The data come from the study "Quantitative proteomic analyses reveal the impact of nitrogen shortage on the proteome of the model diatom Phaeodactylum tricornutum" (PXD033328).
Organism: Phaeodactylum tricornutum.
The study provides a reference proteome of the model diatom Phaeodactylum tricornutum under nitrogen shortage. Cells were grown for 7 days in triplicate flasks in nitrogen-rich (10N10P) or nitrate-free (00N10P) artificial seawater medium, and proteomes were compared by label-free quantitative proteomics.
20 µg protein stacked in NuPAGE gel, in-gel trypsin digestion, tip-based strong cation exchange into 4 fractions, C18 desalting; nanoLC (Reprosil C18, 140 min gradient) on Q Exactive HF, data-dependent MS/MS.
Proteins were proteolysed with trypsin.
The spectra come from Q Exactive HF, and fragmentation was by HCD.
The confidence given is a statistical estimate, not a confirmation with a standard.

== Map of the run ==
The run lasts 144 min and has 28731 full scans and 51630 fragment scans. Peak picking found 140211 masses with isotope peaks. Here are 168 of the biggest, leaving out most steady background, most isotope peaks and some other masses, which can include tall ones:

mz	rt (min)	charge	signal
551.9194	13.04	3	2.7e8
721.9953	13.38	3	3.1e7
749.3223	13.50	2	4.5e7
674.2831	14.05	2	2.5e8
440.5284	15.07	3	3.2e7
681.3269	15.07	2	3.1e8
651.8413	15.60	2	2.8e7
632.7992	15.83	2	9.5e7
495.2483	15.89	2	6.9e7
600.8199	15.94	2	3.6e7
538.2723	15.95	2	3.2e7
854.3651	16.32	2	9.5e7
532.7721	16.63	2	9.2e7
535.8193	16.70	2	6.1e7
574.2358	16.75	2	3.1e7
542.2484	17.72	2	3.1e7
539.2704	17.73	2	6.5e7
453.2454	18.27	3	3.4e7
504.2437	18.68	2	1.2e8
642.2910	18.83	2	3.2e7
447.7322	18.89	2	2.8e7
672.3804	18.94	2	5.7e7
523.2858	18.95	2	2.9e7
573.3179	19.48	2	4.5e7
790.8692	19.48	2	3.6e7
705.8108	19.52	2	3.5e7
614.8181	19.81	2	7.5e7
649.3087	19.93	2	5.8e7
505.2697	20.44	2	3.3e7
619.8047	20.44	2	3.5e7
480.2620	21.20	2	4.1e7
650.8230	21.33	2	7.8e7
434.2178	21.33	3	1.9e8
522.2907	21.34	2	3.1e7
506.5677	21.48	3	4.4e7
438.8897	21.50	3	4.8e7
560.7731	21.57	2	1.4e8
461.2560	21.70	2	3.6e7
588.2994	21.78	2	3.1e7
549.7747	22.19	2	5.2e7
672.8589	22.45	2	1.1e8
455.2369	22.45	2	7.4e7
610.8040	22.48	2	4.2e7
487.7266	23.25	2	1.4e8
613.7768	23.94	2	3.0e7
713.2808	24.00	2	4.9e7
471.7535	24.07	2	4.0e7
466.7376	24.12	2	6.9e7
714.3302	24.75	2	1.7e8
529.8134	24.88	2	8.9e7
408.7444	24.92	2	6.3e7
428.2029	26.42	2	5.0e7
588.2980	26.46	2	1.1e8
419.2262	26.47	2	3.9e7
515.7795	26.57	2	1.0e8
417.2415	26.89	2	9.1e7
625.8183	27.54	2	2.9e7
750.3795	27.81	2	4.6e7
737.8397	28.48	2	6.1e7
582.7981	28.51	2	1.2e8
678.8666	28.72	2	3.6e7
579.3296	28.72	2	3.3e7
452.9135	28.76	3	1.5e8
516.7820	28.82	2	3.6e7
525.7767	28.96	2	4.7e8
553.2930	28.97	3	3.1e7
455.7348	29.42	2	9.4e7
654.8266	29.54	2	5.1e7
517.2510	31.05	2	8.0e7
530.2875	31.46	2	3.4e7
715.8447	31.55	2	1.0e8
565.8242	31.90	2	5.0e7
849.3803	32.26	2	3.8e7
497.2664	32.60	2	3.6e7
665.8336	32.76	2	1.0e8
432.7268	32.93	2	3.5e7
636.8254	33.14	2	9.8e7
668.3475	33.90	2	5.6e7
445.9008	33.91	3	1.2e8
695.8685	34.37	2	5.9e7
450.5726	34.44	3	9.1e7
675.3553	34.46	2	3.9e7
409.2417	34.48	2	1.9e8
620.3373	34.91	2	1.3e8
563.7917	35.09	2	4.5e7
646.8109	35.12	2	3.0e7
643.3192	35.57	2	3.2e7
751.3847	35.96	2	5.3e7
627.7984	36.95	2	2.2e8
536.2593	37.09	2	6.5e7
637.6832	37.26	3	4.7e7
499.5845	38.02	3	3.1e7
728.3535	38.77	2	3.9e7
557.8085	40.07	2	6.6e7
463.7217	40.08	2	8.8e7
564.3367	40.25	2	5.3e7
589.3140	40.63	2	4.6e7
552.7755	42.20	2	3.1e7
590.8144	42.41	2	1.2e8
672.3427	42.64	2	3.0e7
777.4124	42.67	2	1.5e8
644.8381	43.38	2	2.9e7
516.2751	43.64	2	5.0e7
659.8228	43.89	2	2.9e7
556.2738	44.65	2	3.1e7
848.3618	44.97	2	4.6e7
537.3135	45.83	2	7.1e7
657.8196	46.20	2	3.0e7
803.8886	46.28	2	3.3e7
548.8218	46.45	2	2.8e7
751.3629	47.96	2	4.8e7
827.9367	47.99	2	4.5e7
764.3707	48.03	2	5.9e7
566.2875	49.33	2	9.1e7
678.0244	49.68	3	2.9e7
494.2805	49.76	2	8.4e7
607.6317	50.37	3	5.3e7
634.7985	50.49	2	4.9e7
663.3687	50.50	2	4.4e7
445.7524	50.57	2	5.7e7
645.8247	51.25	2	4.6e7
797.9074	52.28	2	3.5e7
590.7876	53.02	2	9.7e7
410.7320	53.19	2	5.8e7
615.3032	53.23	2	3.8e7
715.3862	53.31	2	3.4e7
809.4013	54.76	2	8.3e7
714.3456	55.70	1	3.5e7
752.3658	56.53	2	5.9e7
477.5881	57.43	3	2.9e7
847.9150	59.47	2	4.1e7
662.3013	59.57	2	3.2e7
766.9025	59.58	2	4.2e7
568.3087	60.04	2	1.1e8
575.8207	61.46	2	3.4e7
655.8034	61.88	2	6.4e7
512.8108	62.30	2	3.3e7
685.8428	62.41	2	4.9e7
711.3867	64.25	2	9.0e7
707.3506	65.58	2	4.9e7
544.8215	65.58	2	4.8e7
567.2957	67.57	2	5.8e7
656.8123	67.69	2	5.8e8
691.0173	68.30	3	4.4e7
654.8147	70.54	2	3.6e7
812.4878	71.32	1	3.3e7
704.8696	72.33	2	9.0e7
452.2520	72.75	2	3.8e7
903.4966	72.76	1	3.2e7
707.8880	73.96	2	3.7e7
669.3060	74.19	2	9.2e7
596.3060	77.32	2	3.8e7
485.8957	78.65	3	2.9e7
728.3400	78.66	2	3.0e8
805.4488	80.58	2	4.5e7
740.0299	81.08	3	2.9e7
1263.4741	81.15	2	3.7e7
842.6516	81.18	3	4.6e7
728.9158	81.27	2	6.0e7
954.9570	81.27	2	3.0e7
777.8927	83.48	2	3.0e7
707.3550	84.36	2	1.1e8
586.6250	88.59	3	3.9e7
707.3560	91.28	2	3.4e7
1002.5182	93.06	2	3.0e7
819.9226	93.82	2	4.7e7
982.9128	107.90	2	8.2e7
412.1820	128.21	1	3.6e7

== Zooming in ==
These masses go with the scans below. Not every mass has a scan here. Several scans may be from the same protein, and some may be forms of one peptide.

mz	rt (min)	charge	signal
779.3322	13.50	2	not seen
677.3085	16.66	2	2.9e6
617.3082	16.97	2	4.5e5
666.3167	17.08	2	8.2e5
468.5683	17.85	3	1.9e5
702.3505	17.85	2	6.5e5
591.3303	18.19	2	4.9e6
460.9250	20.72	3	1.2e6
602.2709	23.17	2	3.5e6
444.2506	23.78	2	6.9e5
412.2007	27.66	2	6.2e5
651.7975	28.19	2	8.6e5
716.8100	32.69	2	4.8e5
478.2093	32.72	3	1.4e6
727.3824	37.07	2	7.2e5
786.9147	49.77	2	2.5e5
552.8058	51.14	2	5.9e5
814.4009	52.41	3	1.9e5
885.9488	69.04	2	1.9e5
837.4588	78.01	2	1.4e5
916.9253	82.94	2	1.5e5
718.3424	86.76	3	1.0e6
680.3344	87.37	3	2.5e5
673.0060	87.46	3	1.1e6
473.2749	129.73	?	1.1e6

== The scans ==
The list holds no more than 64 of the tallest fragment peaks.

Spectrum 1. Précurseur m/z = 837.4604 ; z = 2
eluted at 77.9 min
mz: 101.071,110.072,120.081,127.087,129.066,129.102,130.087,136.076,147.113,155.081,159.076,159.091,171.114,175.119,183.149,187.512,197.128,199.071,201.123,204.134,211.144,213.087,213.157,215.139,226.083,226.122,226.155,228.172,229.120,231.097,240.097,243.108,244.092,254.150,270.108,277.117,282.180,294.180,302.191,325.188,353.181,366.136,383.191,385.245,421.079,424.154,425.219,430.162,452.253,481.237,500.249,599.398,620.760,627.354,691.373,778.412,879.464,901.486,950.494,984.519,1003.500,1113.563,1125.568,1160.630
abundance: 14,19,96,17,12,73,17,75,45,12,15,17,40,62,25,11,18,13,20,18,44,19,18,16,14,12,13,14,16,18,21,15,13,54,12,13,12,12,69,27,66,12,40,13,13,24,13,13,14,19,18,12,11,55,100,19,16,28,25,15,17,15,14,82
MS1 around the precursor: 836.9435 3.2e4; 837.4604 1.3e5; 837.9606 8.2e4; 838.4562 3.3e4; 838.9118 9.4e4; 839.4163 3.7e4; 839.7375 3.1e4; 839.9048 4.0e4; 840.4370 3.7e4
First choice: LGLTEPLATSPLNYGK (0.99)
From: peptide-methionine (R)-S-oxide reductase (PTTT1_LOCUS25008, A0A8J9SMQ8)
Fragment matches:
| m/z | ion |
|---|---|
| 129.10 | y(1)-H2O+ |
| 130.09 | y(1)-NH3+ |
| 136.08 | imm(Y) |
| 147.11 | y(1)+ |
| 171.11 | b(2)+ |
| 204.13 | y(2)+ |
| 282.18 | internal PLA |
| 325.19 | internal PLN |
| 385.25 | b(4)+ |
| 481.24 | y(4)+ |
| 691.37 | y(6)+ |
| 778.41 | y(7)+ |
| 879.46 | y(8)+ |
| 950.49 | y(9)+ |
| 1160.63 | y(11)+ |

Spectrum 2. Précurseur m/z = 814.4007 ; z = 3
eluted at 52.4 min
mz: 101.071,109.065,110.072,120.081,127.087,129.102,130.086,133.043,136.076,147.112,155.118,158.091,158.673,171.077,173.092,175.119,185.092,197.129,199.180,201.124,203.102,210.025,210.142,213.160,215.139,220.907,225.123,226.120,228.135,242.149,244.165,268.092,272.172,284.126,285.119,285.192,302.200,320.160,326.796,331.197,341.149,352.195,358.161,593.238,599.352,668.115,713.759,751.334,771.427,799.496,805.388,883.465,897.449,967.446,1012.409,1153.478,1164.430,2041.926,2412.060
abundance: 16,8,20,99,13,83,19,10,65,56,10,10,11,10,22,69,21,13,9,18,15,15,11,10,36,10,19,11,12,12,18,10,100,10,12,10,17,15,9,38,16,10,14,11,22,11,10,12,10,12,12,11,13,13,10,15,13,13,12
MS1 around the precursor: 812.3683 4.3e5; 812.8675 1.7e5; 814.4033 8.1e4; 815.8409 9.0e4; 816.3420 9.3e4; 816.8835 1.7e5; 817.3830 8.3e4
First choice: unidentified

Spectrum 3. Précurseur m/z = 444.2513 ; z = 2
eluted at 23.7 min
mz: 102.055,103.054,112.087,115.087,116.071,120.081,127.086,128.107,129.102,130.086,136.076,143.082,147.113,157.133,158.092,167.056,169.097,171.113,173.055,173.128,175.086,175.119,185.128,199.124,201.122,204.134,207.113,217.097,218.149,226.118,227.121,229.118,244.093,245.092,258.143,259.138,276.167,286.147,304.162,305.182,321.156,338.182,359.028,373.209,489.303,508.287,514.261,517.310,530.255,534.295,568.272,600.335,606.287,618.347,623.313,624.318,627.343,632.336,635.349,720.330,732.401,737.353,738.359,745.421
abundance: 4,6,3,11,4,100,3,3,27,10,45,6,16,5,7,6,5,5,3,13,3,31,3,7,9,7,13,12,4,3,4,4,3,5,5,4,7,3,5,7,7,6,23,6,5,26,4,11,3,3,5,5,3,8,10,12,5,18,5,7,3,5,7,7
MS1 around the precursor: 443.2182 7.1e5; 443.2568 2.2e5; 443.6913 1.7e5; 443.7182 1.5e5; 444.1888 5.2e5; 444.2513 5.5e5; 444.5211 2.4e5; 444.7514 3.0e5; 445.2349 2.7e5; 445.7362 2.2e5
First choice: AAIDQLTR (0.99)
From: Uncharacterized protein (PHATRDRAFT_25521, B7FTD2)
Fragment matches:
| m/z | ion |
|---|---|
| 112.09 | imm(R-NH3) |
| 115.09 | a(2)+ |
| 143.08 | b(2)+ |
| 158.09 | y(1)-NH3+ |
| 175.12 | y(1)+ |
| 259.14 | y(2)-NH3+ |
| 276.17 | y(2)+ |
| 517.31 | y(4)+ |
| 632.34 | y(5)+ |
| 745.42 | y(6)+ |

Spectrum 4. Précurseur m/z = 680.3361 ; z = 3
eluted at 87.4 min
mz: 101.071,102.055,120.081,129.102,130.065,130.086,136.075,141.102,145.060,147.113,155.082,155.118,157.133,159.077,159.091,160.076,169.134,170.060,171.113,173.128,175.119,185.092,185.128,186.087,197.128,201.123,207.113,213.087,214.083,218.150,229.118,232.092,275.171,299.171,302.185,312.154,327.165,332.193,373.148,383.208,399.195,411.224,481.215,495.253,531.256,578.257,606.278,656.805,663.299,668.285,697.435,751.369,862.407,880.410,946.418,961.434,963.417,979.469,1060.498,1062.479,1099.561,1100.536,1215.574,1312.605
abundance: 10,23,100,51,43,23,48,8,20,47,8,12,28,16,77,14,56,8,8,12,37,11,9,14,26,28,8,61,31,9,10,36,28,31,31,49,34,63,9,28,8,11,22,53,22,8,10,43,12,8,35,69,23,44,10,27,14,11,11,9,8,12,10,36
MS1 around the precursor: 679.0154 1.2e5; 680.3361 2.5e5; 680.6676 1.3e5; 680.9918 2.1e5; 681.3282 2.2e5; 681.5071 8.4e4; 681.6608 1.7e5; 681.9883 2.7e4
First choice: SGSIWPVPDVVEAGQYGGAK plus a sodium ion in place of a proton (+21.982 Da), site not determined (0.90)
From: Uncharacterized protein (PHATR_43939, B5Y4U4)
Fragment matches:
| m/z | ion |
|---|---|
| 101.07 | imm(Q) |
| 102.06 | imm(E) |
| 129.10 | y(1)-H2O+ |
| 130.09 | y(1)-NH3+ |
| 136.08 | imm(Y) |
| 145.06 | b(2)+ |
| 147.11 | y(1)+ |
| 159.09 | imm(W) |
| 169.13 | internal PV-CO |
| 186.09 | internal GQ |
| 197.13 | internal PV |
| 201.12 | y(2)-NH3+ |
| 214.08 | b(3)-H2O+ |
| 218.15 | y(2)+ |
| 229.12 | internal VE |
| 232.09 | b(3)+ |
| 275.17 | y(3)+ |
| 327.17 | b(4)-H2O+ |
| 332.19 | y(4)+ |
| 383.21 | internal WPV |
| 495.25 | y(5)+ |
| 531.26 | b(5)+ |
| 606.28 | y(6)-NH3+ |
| 656.81 | y(13)++ |
| 663.30 | y(7)-NH3+ |
| 751.37 | y(8)+ |
| 862.41 | y(9)-H2O+ |
| 880.41 | y(9)+ |
| 961.43 | b(9)+ |
| 979.47 | y(10)+ |
| 1060.50 | b(10)+ |
| 1215.57 | y(12)+ |
| 1312.61 | y(13)+ |

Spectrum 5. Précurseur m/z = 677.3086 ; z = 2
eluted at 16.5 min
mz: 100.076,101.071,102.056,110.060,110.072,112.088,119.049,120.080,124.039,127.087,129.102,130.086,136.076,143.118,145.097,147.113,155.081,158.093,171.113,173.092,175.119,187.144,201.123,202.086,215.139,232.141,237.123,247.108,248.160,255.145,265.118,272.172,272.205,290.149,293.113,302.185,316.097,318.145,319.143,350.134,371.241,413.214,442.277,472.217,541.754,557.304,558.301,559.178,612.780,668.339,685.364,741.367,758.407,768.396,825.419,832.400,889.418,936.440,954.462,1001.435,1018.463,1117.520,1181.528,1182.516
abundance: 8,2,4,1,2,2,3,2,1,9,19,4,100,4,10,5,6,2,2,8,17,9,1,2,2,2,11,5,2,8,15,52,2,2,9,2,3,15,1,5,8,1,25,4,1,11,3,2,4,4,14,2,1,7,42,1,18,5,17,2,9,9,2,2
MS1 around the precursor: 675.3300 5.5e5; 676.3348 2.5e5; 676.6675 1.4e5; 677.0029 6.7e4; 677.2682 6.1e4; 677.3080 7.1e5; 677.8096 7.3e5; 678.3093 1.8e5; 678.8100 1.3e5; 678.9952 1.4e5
First choice: ATYEGM[Oxidation]QDAVPR (0.99)
From: Carboxypeptidase (PTTT1_LOCUS52759, A0A8J9SG90)
Fragment matches:
| m/z | ion |
|---|---|
| 101.07 | imm(Q) |
| 102.06 | imm(E) |
| 112.09 | imm(R-NH3) |
| 136.08 | imm(Y) |
| 143.12 | internal AV-CO |
| 145.10 | a(2)+ |
| 155.08 | b(2)-H2O+ |
| 158.09 | y(1)-NH3+ |
| 171.11 | internal AV |
| 173.09 | b(2)+ |
| 175.12 | y(1)+ |
| 237.12 | internal TY-CO |
| 247.11 | internal TY-H2O |
| 255.15 | y(2)-NH3+ |
| 265.12 | internal TY |
| 272.17 | y(2)+ |
| 293.11 | internal YE |
| 318.15 | b(3)-H2O+ |
| 350.13 | internal YEG |
| 371.24 | y(3)+ |
| 442.28 | y(4)+ |
| 557.30 | y(5)+ |
| 668.34 | y(6)-NH3+ |
| 685.36 | y(6)+ |
| 768.40 | y(7)-CH4SO+ |
| 825.42 | y(8)-CH4SO+ |
| 832.40 | y(7)+ |
| 889.42 | y(8)+ |
| 954.46 | y(9)-CH4SO+ |
| 1001.44 | y(9)-NH3+ |
| 1018.46 | y(9)+ |
| 1181.53 | y(10)+ |

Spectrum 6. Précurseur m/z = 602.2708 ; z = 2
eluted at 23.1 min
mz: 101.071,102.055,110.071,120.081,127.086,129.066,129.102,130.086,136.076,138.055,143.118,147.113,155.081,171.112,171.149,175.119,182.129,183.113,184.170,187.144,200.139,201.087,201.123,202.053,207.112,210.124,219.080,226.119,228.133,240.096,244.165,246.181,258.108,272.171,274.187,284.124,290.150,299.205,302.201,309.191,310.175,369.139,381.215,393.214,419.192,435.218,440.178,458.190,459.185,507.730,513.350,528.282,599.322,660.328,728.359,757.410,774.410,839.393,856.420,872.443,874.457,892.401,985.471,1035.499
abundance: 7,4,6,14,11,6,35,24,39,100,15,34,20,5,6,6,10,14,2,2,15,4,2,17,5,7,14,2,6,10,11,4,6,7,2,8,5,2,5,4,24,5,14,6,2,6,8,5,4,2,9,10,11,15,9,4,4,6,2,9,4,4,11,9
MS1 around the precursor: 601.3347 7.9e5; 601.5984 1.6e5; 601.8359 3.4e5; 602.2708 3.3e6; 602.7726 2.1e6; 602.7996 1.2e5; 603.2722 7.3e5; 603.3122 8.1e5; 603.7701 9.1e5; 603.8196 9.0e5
First choice: AM[Oxidation]EQEAFAYK (0.99)
From: Uncharacterized protein (PTTT1_LOCUS19462, A0A8J9TKG6)
Fragment matches:
| m/z | ion |
|---|---|
| 101.07 | imm(Q) |
| 102.06 | imm(E) |
| 120.08 | imm(F) |
| 129.10 | y(1)-H2O+ |
| 130.09 | y(1)-NH3+ |
| 136.08 | imm(Y) |
| 147.11 | y(1)+ |
| 155.08 | b(2)-CH4SO+ |
| 219.08 | b(2)+ |
| 284.12 | b(3)-CH4SO+ |
| 290.15 | internal AFA |
| 310.18 | y(2)+ |
| 381.22 | y(3)+ |
| 419.19 | internal EAFA |
| 458.19 | internal EQEA |
| 528.28 | y(4)+ |
| 599.32 | y(5)+ |
| 728.36 | y(6)+ |
| 839.39 | y(7)-NH3+ |
| 856.42 | y(7)+ |
| 985.47 | y(8)+ |

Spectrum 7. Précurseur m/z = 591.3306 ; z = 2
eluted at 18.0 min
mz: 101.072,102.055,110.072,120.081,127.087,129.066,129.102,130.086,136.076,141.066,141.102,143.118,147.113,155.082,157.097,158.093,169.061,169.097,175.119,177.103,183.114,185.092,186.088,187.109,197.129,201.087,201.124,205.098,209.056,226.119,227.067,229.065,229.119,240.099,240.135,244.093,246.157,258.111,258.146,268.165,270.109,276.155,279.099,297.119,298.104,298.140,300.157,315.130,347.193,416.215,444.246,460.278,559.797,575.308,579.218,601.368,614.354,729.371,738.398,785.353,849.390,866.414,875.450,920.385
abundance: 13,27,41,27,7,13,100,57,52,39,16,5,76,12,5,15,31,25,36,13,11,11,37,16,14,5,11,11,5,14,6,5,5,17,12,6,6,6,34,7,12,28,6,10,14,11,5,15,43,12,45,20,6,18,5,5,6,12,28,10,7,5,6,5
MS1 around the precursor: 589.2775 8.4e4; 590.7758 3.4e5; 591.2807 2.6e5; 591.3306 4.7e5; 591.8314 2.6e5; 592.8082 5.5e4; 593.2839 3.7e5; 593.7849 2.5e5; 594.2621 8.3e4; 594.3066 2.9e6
First choice: KGPAVDGLPAEK (0.99)
From: Uncharacterized protein (PHATR_43939, B5Y4U4)
Fragment matches:
| m/z | ion |
|---|---|
| 102.06 | imm(E) |
| 129.10 | y(1)-H2O+ |
| 130.09 | y(1)-NH3+ |
| 147.11 | y(1)+ |
| 169.10 | b(2)-NH3+ |
| 226.12 | internal GPA |
| 258.15 | y(2)-H2O+ |
| 268.17 | internal PAV |
| 276.16 | y(2)+ |
| 298.14 | internal PAE |
| 347.19 | y(3)+ |
| 444.25 | y(4)+ |
| 614.35 | y(6)+ |
| 729.37 | y(7)+ |

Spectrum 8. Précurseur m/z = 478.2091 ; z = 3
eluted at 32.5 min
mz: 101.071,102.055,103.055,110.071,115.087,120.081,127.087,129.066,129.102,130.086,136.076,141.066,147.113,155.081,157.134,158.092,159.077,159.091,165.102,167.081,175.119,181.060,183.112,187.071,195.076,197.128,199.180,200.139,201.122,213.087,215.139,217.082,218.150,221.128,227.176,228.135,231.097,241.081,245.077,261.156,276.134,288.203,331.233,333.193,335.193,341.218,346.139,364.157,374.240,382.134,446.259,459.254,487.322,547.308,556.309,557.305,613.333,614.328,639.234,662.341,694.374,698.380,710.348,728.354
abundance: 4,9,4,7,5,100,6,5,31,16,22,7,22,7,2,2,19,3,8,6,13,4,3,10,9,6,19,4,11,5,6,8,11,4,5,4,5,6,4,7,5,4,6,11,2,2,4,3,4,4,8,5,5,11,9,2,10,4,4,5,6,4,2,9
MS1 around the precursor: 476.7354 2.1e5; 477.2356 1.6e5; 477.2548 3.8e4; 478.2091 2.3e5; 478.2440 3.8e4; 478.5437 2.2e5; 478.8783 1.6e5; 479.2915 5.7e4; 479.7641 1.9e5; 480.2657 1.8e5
First choice: DAFQAADEHDWK (0.90)
From: Carboxypeptidase (PTTT1_LOCUS52759, A0A8J9SG90)
Fragment matches:
| m/z | ion |
|---|---|
| 101.07 | imm(Q) |
| 102.06 | imm(E) |
| 110.07 | imm(H) |
| 120.08 | imm(F) |
| 129.10 | y(1)-H2O+ |
| 130.09 | y(1)-NH3+ |
| 147.11 | y(1)+ |
| 159.08 | a(2)+ |
| 159.09 | imm(W) |
| 187.07 | b(2)+ |
| 333.19 | y(2)+ |
| 382.13 | internal DEH |

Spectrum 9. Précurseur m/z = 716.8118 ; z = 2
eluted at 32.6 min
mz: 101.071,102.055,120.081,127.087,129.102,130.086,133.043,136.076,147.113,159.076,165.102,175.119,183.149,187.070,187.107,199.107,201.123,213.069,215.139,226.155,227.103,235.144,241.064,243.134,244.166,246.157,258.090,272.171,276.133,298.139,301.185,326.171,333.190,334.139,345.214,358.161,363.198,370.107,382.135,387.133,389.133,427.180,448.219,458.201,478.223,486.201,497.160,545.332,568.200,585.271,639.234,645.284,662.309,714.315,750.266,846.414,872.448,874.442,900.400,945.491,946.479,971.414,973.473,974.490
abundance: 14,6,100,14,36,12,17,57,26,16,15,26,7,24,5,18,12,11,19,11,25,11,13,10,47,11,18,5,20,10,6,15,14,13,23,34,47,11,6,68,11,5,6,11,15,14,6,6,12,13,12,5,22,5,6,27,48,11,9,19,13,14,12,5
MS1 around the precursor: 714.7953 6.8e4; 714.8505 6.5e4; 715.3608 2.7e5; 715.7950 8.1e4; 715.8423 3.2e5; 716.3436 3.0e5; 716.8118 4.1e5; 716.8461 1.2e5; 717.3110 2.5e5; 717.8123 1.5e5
Same neutral mass as scan 8, at another charge and at about the same time. Recurring here: scan 8's b(2)+, y(1)+ and y(2)+.
First choice: DAFQAADEHDWK (0.99)
From: Carboxypeptidase (PTTT1_LOCUS52759, A0A8J9SG90)
Fragment matches:
| m/z | ion |
|---|---|
| 101.07 | imm(Q) |
| 102.06 | imm(E) |
| 120.08 | imm(F) |
| 129.10 | y(1)-H2O+ |
| 130.09 | y(1)-NH3+ |
| 147.11 | y(1)+ |
| 159.08 | a(2)+ |
| 187.07 | b(2)+ |
| 333.19 | y(2)+ |
| 334.14 | b(3)+ |
| 382.14 | internal DEH |
| 448.22 | y(3)+ |
| 497.16 | internal DEHD |
| 585.27 | y(4)+ |
| 714.32 | y(5)+ |
| 971.41 | y(8)+ |
Apparently also in the isolation window: C[Carbamidomethyl]PEVVGEDSITPK, charge 2, m/z 715.84; its peaks: y(2)+ 244.17, b(2)+ 258.09, y(3)+ 345.21, b(3)+ 387.13, b(4)+ 486.20, y(8)+ 846.41

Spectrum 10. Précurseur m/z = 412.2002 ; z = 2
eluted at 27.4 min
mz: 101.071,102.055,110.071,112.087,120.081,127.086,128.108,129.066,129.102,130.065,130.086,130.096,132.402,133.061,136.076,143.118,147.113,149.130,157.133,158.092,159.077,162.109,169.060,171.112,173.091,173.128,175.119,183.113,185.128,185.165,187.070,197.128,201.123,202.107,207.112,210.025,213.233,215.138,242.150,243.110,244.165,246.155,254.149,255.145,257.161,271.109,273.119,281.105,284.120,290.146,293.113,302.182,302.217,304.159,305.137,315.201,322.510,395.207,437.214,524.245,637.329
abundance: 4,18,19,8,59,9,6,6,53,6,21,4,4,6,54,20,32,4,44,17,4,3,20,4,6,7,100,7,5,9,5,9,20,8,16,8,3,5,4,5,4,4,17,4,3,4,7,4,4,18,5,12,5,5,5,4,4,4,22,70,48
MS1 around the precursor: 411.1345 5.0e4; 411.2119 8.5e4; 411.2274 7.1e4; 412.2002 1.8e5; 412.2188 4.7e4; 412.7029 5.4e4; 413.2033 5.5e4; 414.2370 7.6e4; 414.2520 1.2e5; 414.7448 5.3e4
First choice: EGISFDR (0.98)
From: Hypoxanthine phosphoribosyltransferase (PHATRDRAFT_35566, B7FYM2)
Fragment matches:
| m/z | ion |
|---|---|
| 102.06 | a(1)+ |
| 112.09 | imm(R-NH3) |
| 120.08 | imm(F) |
| 143.12 | internal GI-CO |
| 158.09 | y(1)-NH3+ |
| 159.08 | a(2)+ |
| 169.06 | b(2)-H2O+ |
| 171.11 | internal GI |
| 173.13 | internal IS-CO |
| 175.12 | y(1)+ |
| 183.11 | internal IS-H2O |
| 187.07 | b(2)+ |
| 201.12 | internal IS |
| 273.12 | y(2)-NH3+ |
| 290.15 | y(2)+ |
| 437.21 | y(3)+ |
| 524.25 | y(4)+ |
| 637.33 | y(5)+ |

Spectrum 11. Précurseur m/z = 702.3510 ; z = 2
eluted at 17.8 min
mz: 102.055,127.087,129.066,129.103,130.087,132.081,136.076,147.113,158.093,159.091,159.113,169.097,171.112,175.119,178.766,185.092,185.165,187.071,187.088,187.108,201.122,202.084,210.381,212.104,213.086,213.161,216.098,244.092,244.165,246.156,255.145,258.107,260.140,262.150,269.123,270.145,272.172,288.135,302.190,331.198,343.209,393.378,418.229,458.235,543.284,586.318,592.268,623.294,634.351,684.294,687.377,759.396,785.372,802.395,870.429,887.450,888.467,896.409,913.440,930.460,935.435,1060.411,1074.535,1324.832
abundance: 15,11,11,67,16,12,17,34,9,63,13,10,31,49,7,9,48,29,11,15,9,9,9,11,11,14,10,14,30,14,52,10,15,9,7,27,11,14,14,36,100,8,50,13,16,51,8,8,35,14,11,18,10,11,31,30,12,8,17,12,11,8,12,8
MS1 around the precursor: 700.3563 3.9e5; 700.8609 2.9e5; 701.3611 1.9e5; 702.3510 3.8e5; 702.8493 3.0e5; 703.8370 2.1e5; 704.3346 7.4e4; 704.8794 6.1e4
First choice: VSTWQDGK[Carbamyl]QSPK (0.90)
From: Uncharacterized protein (PTTT1_LOCUS19462, A0A8J9TKG6)
Fragment matches:
| m/z | ion |
|---|---|
| 129.10 | y(1)-H2O+ |
| 130.09 | y(1)-NH3+ |
| 147.11 | y(1)+ |
| 159.09 | imm(W) |
| 159.11 | a(2)+ |
| 169.10 | b(2)-H2O+ |
| 187.11 | b(2)+ |
| 244.17 | y(2)+ |
| 270.15 | b(3)-H2O+ |
| 331.20 | y(3)+ |
| 687.38 | y(6)+ |
| 785.37 | y(7)-NH3+ |
| 802.40 | y(7)+ |
| 913.44 | y(8)-NH3+ |
| 930.46 | y(8)+ |

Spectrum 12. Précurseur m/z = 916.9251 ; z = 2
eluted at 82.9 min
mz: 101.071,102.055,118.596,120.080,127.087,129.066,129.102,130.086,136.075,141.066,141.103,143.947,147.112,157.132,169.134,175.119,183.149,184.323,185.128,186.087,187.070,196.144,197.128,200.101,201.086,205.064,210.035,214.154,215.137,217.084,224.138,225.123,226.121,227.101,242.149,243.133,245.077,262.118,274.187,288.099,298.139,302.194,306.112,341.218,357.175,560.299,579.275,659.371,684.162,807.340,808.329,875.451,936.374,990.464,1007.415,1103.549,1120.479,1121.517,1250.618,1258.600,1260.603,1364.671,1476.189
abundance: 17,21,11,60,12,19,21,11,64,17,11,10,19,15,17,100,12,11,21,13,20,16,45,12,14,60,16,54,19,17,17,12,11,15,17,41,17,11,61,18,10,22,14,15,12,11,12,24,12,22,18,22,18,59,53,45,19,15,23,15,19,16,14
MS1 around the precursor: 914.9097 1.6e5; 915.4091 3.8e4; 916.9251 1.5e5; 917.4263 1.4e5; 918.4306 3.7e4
First choice: M[Oxidation]GTYNFLDTDEIIER (0.99)
From: shikimate kinase (PHATRDRAFT_49363, B7GAC8)
Fragment matches:
| m/z | ion |
|---|---|
| 102.06 | imm(E) |
| 120.08 | imm(F) |
| 136.08 | imm(Y) |
| 141.07 | b(2)-CH4SO+ |
| 175.12 | y(1)+ |
| 205.06 | b(2)+ |
| 288.10 | b(3)-H2O+ |
| 306.11 | b(3)+ |
| 659.37 | y(5)+ |
| 875.45 | y(7)+ |
| 990.46 | y(8)+ |
| 1103.55 | y(9)+ |
| 1250.62 | y(10)+ |
| 1364.67 | y(11)+ |

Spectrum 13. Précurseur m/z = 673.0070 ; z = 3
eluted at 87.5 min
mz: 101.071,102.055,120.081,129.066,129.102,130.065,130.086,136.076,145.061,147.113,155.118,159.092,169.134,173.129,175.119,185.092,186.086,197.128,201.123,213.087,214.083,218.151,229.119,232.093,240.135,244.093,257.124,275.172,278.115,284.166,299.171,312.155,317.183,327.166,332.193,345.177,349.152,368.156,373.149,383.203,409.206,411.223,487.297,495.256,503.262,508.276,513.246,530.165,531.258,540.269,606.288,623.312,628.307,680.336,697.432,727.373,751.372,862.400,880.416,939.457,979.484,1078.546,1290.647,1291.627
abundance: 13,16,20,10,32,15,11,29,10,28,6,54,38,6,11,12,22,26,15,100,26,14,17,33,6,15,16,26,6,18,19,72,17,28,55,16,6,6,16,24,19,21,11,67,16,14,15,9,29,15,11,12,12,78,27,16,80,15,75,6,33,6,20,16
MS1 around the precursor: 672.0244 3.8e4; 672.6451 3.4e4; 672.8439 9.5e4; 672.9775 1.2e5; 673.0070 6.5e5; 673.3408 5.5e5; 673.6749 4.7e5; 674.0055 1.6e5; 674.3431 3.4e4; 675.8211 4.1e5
Against scan 4, the neutral mass is about 21.99 Da lighter. The peaks in common include scan 4's y(1)+, y(2)+, y(3)+, y(4)+, y(5)+, y(8)+, y(9)+ and y(10)+. Moved by the same mass: scan 4's b(9)+ to 939.46.
First choice: SGSIWPVPDVVEAGQYGGAK (0.99)
From: Uncharacterized protein (PHATR_43939, B5Y4U4)
Fragment matches:
| m/z | ion |
|---|---|
| 101.07 | imm(Q) |
| 102.06 | imm(E) |
| 129.07 | internal AG |
| 129.10 | y(1)-H2O+ |
| 130.09 | y(1)-NH3+ |
| 136.08 | imm(Y) |
| 145.06 | b(2)+ |
| 147.11 | y(1)+ |
| 159.09 | imm(W) |
| 169.13 | internal PV-CO |
| 185.09 | internal PD-CO |
| 186.09 | internal GQ |
| 197.13 | internal PV |
| 201.12 | y(2)-NH3+ |
| 213.09 | internal PD |
| 214.08 | b(3)-H2O+ |
| 218.15 | y(2)+ |
| 229.12 | internal VE |
| 232.09 | b(3)+ |
| 257.12 | internal AGQ |
| 275.17 | y(3)+ |
| 278.12 | internal YGG |
| 312.16 | internal VPD |
| 317.18 | a(4)+ |
| 327.17 | b(4)-H2O+ |
| 332.19 | y(4)+ |
| 345.18 | b(4)+ |
| 349.15 | internal GQY |
| 409.21 | internal PVPD |
| 411.22 | internal VPDV |
| 495.26 | y(5)+ |
| 503.26 | a(5)+ |
| 508.28 | internal PVPDV |
| 513.25 | b(5)-H2O+ |
| 531.26 | b(5)+ |
| 540.27 | internal PDVVE |
| 606.29 | y(6)-NH3+ |
| 623.31 | y(6)+ |
| 628.31 | b(6)+ |
| 680.34 | y(7)+ |
| 727.37 | b(7)+ |
| 751.37 | y(8)+ |
| 862.40 | y(9)-H2O+ |
| 880.42 | y(9)+ |
| 939.46 | b(9)+ |
| 979.48 | y(10)+ |
| 1078.55 | y(11)+ |
| 1290.65 | y(13)+ |

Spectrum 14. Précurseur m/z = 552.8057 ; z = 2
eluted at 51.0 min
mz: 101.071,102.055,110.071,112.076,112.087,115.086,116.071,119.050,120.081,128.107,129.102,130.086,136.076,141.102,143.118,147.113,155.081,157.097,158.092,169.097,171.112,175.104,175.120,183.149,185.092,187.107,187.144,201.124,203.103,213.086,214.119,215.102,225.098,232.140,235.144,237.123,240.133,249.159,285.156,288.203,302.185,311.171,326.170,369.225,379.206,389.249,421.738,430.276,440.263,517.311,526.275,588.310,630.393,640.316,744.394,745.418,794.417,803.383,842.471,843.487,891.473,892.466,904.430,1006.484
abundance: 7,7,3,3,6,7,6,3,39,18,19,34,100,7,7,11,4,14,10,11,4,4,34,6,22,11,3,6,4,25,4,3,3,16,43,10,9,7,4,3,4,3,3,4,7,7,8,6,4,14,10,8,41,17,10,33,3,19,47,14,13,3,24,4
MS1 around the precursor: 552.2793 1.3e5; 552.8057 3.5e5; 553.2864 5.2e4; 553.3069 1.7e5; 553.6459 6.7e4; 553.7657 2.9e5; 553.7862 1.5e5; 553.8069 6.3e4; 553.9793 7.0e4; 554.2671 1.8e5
First choice: YVPDLQTLR (0.99)
From: PPIase cyclophilin-type domain-containing protein (PTTT1_LOCUS35098, A0A8J9X5N2)
Fragment matches:
| m/z | ion |
|---|---|
| 101.07 | imm(Q) |
| 112.09 | imm(R-NH3) |
| 136.08 | imm(Y) |
| 158.09 | y(1)-NH3+ |
| 175.12 | y(1)+ |
| 185.09 | internal PD-CO |
| 213.09 | internal PD |
| 235.14 | a(2)+ |
| 288.20 | y(2)+ |
| 326.17 | internal PDL |
| 389.25 | y(3)+ |
| 421.74 | y(7)++ |
| 517.31 | y(4)+ |
| 588.31 | b(5)+ |
| 630.39 | y(5)+ |
| 745.42 | y(6)+ |
| 842.47 | y(7)+ |

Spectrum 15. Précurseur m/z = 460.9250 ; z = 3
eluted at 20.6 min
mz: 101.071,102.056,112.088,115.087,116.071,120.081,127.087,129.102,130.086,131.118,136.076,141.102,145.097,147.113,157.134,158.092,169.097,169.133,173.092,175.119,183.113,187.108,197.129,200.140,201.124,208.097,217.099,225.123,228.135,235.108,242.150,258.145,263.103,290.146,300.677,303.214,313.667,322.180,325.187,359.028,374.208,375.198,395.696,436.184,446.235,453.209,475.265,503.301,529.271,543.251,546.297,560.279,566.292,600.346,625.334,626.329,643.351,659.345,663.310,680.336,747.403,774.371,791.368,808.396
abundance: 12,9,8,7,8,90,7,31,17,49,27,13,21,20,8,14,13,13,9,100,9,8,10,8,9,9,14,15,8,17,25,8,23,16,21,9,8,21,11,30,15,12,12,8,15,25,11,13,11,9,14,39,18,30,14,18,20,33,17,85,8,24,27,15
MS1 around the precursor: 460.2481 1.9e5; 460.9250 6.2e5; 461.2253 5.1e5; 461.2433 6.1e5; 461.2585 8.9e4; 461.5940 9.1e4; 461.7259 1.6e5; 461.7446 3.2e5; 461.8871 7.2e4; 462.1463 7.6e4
First choice: KGPAVDGLPAEK[Carbamyl]R (0.35) / anything else (0.65)
From: Uncharacterized protein (PHATR_43939, B5Y4U4), if the peptide is right
Fragment matches:
| m/z | ion |
|---|---|
| 102.06 | imm(E) |
| 112.09 | imm(R-NH3) |
| 158.09 | y(1)-NH3+ |
| 169.10 | b(2)-NH3+ |
| 175.12 | y(1)+ |
| 313.67 | y(5)-NH3++ |
| 322.18 | y(5)++ |
| 475.27 | y(3)+ |
| 529.27 | y(4)-NH3+ |
| 546.30 | y(4)+ |
| 625.33 | b(7)+ |
| 626.33 | y(5)-NH3+ |
| 643.35 | y(5)+ |

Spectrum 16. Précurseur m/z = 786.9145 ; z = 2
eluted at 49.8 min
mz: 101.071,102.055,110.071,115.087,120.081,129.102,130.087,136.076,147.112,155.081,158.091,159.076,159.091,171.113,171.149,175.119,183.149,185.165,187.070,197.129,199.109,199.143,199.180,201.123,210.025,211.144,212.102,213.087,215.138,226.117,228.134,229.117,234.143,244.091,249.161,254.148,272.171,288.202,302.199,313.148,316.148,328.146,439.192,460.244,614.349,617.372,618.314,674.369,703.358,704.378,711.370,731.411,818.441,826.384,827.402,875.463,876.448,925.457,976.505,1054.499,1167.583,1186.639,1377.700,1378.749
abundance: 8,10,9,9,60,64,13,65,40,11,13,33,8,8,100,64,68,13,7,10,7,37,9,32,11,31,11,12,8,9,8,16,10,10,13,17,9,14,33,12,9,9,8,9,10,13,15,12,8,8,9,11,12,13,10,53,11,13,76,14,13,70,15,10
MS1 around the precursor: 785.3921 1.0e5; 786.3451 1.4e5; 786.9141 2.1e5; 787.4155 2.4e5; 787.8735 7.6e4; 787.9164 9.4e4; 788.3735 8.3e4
First choice: ASIDPITGSIGTSPTR (0.99)
From: Cleavage/polyadenylation specificity factor A subunit N-terminal domain-containing protein (PTTT1_LOCUS1815, A0A8J9X0R6)
Fragment matches:
| m/z | ion |
|---|---|
| 158.09 | y(1)-NH3+ |
| 159.08 | b(2)+ |
| 175.12 | y(1)+ |
| 254.15 | b(3)-H2O+ |
| 316.15 | internal SID |
| 460.24 | y(4)+ |
| 618.31 | y(6)+ |
| 731.41 | y(7)+ |
| 818.44 | y(8)+ |
| 875.46 | y(9)+ |
| 976.51 | y(10)+ |
| 1186.64 | y(12)+ |

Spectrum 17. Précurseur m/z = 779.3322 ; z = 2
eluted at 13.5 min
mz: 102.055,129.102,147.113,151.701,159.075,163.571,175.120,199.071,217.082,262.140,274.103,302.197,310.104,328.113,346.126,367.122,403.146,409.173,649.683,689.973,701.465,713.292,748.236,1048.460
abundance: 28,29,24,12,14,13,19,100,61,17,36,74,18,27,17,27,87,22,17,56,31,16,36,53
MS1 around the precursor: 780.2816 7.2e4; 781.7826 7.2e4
First choice: unassigned

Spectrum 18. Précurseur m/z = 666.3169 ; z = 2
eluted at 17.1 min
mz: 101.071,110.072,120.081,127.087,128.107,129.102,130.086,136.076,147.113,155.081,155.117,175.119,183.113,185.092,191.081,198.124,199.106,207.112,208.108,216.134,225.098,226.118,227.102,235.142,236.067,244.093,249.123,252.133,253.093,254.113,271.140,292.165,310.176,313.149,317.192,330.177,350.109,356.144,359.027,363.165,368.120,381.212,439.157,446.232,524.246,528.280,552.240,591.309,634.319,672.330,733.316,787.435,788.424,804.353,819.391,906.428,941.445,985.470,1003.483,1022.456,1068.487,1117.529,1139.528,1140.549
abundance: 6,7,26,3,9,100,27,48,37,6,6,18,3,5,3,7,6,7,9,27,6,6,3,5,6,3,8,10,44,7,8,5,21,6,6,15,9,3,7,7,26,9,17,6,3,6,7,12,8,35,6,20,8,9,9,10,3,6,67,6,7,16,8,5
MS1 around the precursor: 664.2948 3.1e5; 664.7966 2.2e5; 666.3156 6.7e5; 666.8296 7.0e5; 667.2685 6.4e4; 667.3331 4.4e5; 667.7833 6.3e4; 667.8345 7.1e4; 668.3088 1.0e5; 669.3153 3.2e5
Relative to scan 6, the neutral mass is about 128.09 Da heavier. The peaks in common include scan 6's y(1)+, y(2)+, y(3)+ and y(4)+.
First choice: KAM[Oxidation]EQEAFAYK (0.99)
From: Uncharacterized protein (PTTT1_LOCUS19462, A0A8J9TKG6)
Fragment matches:
| m/z | ion |
|---|---|
| 101.07 | imm(Q) |
| 120.08 | imm(F) |
| 129.10 | y(1)-H2O+ |
| 130.09 | y(1)-NH3+ |
| 136.08 | imm(Y) |
| 147.11 | y(1)+ |
| 183.11 | b(2)-NH3+ |
| 292.17 | y(2)-H2O+ |
| 310.18 | y(2)+ |
| 381.21 | y(3)+ |
| 528.28 | y(4)+ |
| 634.32 | prec-CH4SO++ |
| 733.32 | b(6)+ |
| 804.35 | b(7)+ |
| 1022.46 | b(9)+ |
| 1139.53 | y(10)-CH4SO+ |

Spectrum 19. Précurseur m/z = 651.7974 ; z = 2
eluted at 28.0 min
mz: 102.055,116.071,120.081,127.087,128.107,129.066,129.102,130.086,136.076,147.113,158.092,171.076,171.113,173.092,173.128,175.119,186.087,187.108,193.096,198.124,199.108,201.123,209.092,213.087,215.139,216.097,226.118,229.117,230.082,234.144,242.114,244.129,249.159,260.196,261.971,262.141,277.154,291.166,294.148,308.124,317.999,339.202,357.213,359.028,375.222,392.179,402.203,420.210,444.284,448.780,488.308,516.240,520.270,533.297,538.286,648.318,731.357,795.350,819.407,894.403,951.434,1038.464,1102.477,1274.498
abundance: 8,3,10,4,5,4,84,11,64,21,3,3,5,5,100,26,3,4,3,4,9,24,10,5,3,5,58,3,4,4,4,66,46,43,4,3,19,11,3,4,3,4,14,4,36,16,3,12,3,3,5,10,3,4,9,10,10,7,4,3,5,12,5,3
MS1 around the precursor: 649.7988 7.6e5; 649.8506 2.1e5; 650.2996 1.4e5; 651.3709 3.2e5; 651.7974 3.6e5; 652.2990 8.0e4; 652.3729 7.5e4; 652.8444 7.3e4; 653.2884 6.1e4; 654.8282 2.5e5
First choice: SISGYM[Oxidation]DLEGSK (0.99)
From: Carboxypeptidase (PTTT1_LOCUS52759, A0A8J9SG90)
Fragment matches:
| m/z | ion |
|---|---|
| 102.06 | imm(E) |
| 129.10 | y(1)-H2O+ |
| 130.09 | y(1)-NH3+ |
| 136.08 | imm(Y) |
| 147.11 | y(1)+ |
| 173.13 | a(2)+ |
| 201.12 | b(2)+ |
| 234.14 | y(2)+ |
| 291.17 | y(3)+ |
| 308.12 | internal SGY |
| 402.20 | y(4)-H2O+ |
| 420.21 | y(4)+ |
| 533.30 | y(5)+ |
| 648.32 | y(6)+ |
| 731.36 | y(7)-CH4SO+ |
| 795.35 | y(7)+ |
| 1102.48 | y(10)+ |

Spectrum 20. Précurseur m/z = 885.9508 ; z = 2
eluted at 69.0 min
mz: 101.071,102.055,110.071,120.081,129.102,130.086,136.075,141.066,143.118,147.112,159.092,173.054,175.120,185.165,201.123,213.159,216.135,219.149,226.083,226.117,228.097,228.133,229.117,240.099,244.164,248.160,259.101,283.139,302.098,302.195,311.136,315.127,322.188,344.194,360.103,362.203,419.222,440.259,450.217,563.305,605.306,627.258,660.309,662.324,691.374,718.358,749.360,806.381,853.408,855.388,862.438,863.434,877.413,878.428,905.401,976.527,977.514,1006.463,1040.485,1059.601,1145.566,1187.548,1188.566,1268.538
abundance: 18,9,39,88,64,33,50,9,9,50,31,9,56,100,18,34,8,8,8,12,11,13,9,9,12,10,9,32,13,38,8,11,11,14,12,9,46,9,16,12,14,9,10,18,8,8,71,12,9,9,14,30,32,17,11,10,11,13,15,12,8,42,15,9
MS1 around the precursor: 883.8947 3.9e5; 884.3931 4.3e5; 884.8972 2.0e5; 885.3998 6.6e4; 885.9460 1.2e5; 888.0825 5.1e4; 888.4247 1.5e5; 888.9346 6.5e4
First choice: LVGSGGIFYADQLSTDK (0.99)
From: Uncharacterized protein (PHATR_43939, B5Y4U4)
Fragment matches:
| m/z | ion |
|---|---|
| 101.07 | imm(Q) |
| 120.08 | imm(F) |
| 129.10 | y(1)-H2O+ |
| 130.09 | y(1)-NH3+ |
| 136.08 | imm(Y) |
| 147.11 | y(1)+ |
| 185.17 | a(2)+ |
| 213.16 | b(2)+ |
| 228.13 | internal GGI |
| 259.10 | internal GSGG |
| 315.13 | internal ADQ |
| 450.22 | y(4)+ |
| 563.31 | y(5)+ |
| 691.37 | y(6)+ |
| 806.38 | y(7)+ |
| 877.41 | y(8)+ |
| 1040.49 | y(9)+ |
| 1187.55 | y(10)+ |

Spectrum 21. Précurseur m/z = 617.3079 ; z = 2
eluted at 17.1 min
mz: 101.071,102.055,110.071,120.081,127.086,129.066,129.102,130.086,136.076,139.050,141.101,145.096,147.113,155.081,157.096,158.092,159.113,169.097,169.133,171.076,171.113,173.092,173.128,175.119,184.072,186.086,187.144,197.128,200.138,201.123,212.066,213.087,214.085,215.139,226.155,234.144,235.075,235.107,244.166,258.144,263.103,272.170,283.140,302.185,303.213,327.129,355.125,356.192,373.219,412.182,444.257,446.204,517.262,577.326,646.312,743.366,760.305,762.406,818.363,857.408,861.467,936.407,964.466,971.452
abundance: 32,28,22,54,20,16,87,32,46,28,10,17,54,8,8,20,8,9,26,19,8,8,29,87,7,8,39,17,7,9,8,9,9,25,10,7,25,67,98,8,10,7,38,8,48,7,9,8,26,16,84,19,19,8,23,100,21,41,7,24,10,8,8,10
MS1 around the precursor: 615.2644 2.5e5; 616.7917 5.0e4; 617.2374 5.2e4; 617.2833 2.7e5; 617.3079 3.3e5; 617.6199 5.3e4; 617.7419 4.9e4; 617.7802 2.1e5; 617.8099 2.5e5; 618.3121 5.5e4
First choice: ATPGQYVASDPK (0.90)
From: Cleavage/polyadenylation specificity factor A subunit N-terminal domain-containing protein (PTTT1_LOCUS1815, A0A8J9X0R6)
Fragment matches:
| m/z | ion |
|---|---|
| 101.07 | imm(Q) |
| 129.10 | y(1)-H2O+ |
| 130.09 | y(1)-NH3+ |
| 136.08 | imm(Y) |
| 145.10 | a(2)+ |
| 147.11 | y(1)+ |
| 155.08 | b(2)-H2O+ |
| 173.09 | b(2)+ |
| 226.16 | y(2)-H2O+ |
| 244.17 | y(2)+ |
| 517.26 | y(5)+ |
| 857.41 | b(9)-H2O+ |
| 964.47 | y(9)+ |
Apparently also in the isolation window: DFNNPSDAPTR, charge 2, m/z 617.28; its peaks: y(1)+ 175.12, b(2)+ 263.10, y(3)+ 373.22, y(4)+ 444.26, y(6)+ 646.31, y(7)+ 743.37, y(9)+ 971.45

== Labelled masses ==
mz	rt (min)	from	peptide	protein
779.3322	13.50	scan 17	no label	-
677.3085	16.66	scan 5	ATYEGM[Oxidation]QDAVPR	Carboxypeptidase (A0A8J9SG90)
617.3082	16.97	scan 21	ATPGQYVASDPK	Cleavage/polyadenylation specificity factor A subunit N-terminal domain-containing protein (A0A8J9X0R6)
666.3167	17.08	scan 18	KAM[Oxidation]EQEAFAYK	Uncharacterized protein (A0A8J9TKG6)
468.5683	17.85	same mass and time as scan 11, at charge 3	VSTWQDGK[Carbamyl]QSPK	Uncharacterized protein (A0A8J9TKG6)
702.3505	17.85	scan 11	VSTWQDGK[Carbamyl]QSPK	Uncharacterized protein (A0A8J9TKG6)
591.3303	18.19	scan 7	KGPAVDGLPAEK	Uncharacterized protein (B5Y4U4)
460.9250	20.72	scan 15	KGPAVDGLPAEK[Carbamyl]R (only a guess)	Uncharacterized protein (B5Y4U4), if the peptide is right
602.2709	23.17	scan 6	AM[Oxidation]EQEAFAYK	Uncharacterized protein (A0A8J9TKG6)
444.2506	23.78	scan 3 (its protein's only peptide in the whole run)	AAIDQLTR	Uncharacterized protein (B7FTD2) (rests on one peptide)
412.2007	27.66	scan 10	EGISFDR	Hypoxanthine phosphoribosyltransferase (B7FYM2)
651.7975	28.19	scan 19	SISGYM[Oxidation]DLEGSK	Carboxypeptidase (A0A8J9SG90)
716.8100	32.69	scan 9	DAFQAADEHDWK	Carboxypeptidase (A0A8J9SG90)
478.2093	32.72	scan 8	DAFQAADEHDWK	Carboxypeptidase (A0A8J9SG90)
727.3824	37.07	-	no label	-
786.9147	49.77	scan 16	ASIDPITGSIGTSPTR	Cleavage/polyadenylation specificity factor A subunit N-terminal domain-containing protein (A0A8J9X0R6)
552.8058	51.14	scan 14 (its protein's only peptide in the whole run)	YVPDLQTLR	PPIase cyclophilin-type domain-containing protein (A0A8J9X5N2) (rests on one peptide)
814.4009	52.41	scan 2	no label	-
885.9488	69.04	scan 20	LVGSGGIFYADQLSTDK	Uncharacterized protein (B5Y4U4)
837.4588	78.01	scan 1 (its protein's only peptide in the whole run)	LGLTEPLATSPLNYGK	peptide-methionine (R)-S-oxide reductase (A0A8J9SMQ8) (rests on one peptide)
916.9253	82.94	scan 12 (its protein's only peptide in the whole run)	M[Oxidation]GTYNFLDTDEIIER	shikimate kinase (B7GAC8) (rests on one peptide)
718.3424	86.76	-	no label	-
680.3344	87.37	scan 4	SGSIWPVPDVVEAGQYGGAK with a sodium ion in place of a proton (+21.982 Da) (unlocalised)	Uncharacterized protein (B5Y4U4)
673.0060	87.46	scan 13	SGSIWPVPDVVEAGQYGGAK	Uncharacterized protein (B5Y4U4)
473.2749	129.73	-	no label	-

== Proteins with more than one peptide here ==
- Scans 4, 7, 13 and 20: 3 peptides of Uncharacterized protein (PHATR_43939, B5Y4U4). These scans cover residues 187-203, 214-233 and 240-251 of its 253 residues. Scan 15 may belong here too.
- Scans 5, 8, 9 and 19: 3 peptides of Carboxypeptidase (PTTT1_LOCUS52759, A0A8J9SG90). These scans cover residues 6-17, 207-218 and 364-375 of its 419 residues.
- Scans 6, 11 and 18: 3 peptides of Uncharacterized protein (PTTT1_LOCUS19462, A0A8J9TKG6). These scans cover residues 20-42 of its 55 residues.
- Scans 16 and 21: 2 peptides of Cleavage/polyadenylation specificity factor A subunit N-terminal domain-containing protein (PTTT1_LOCUS1815, A0A8J9X0R6). These scans cover residues 157-168 and 748-763 of its 895 residues.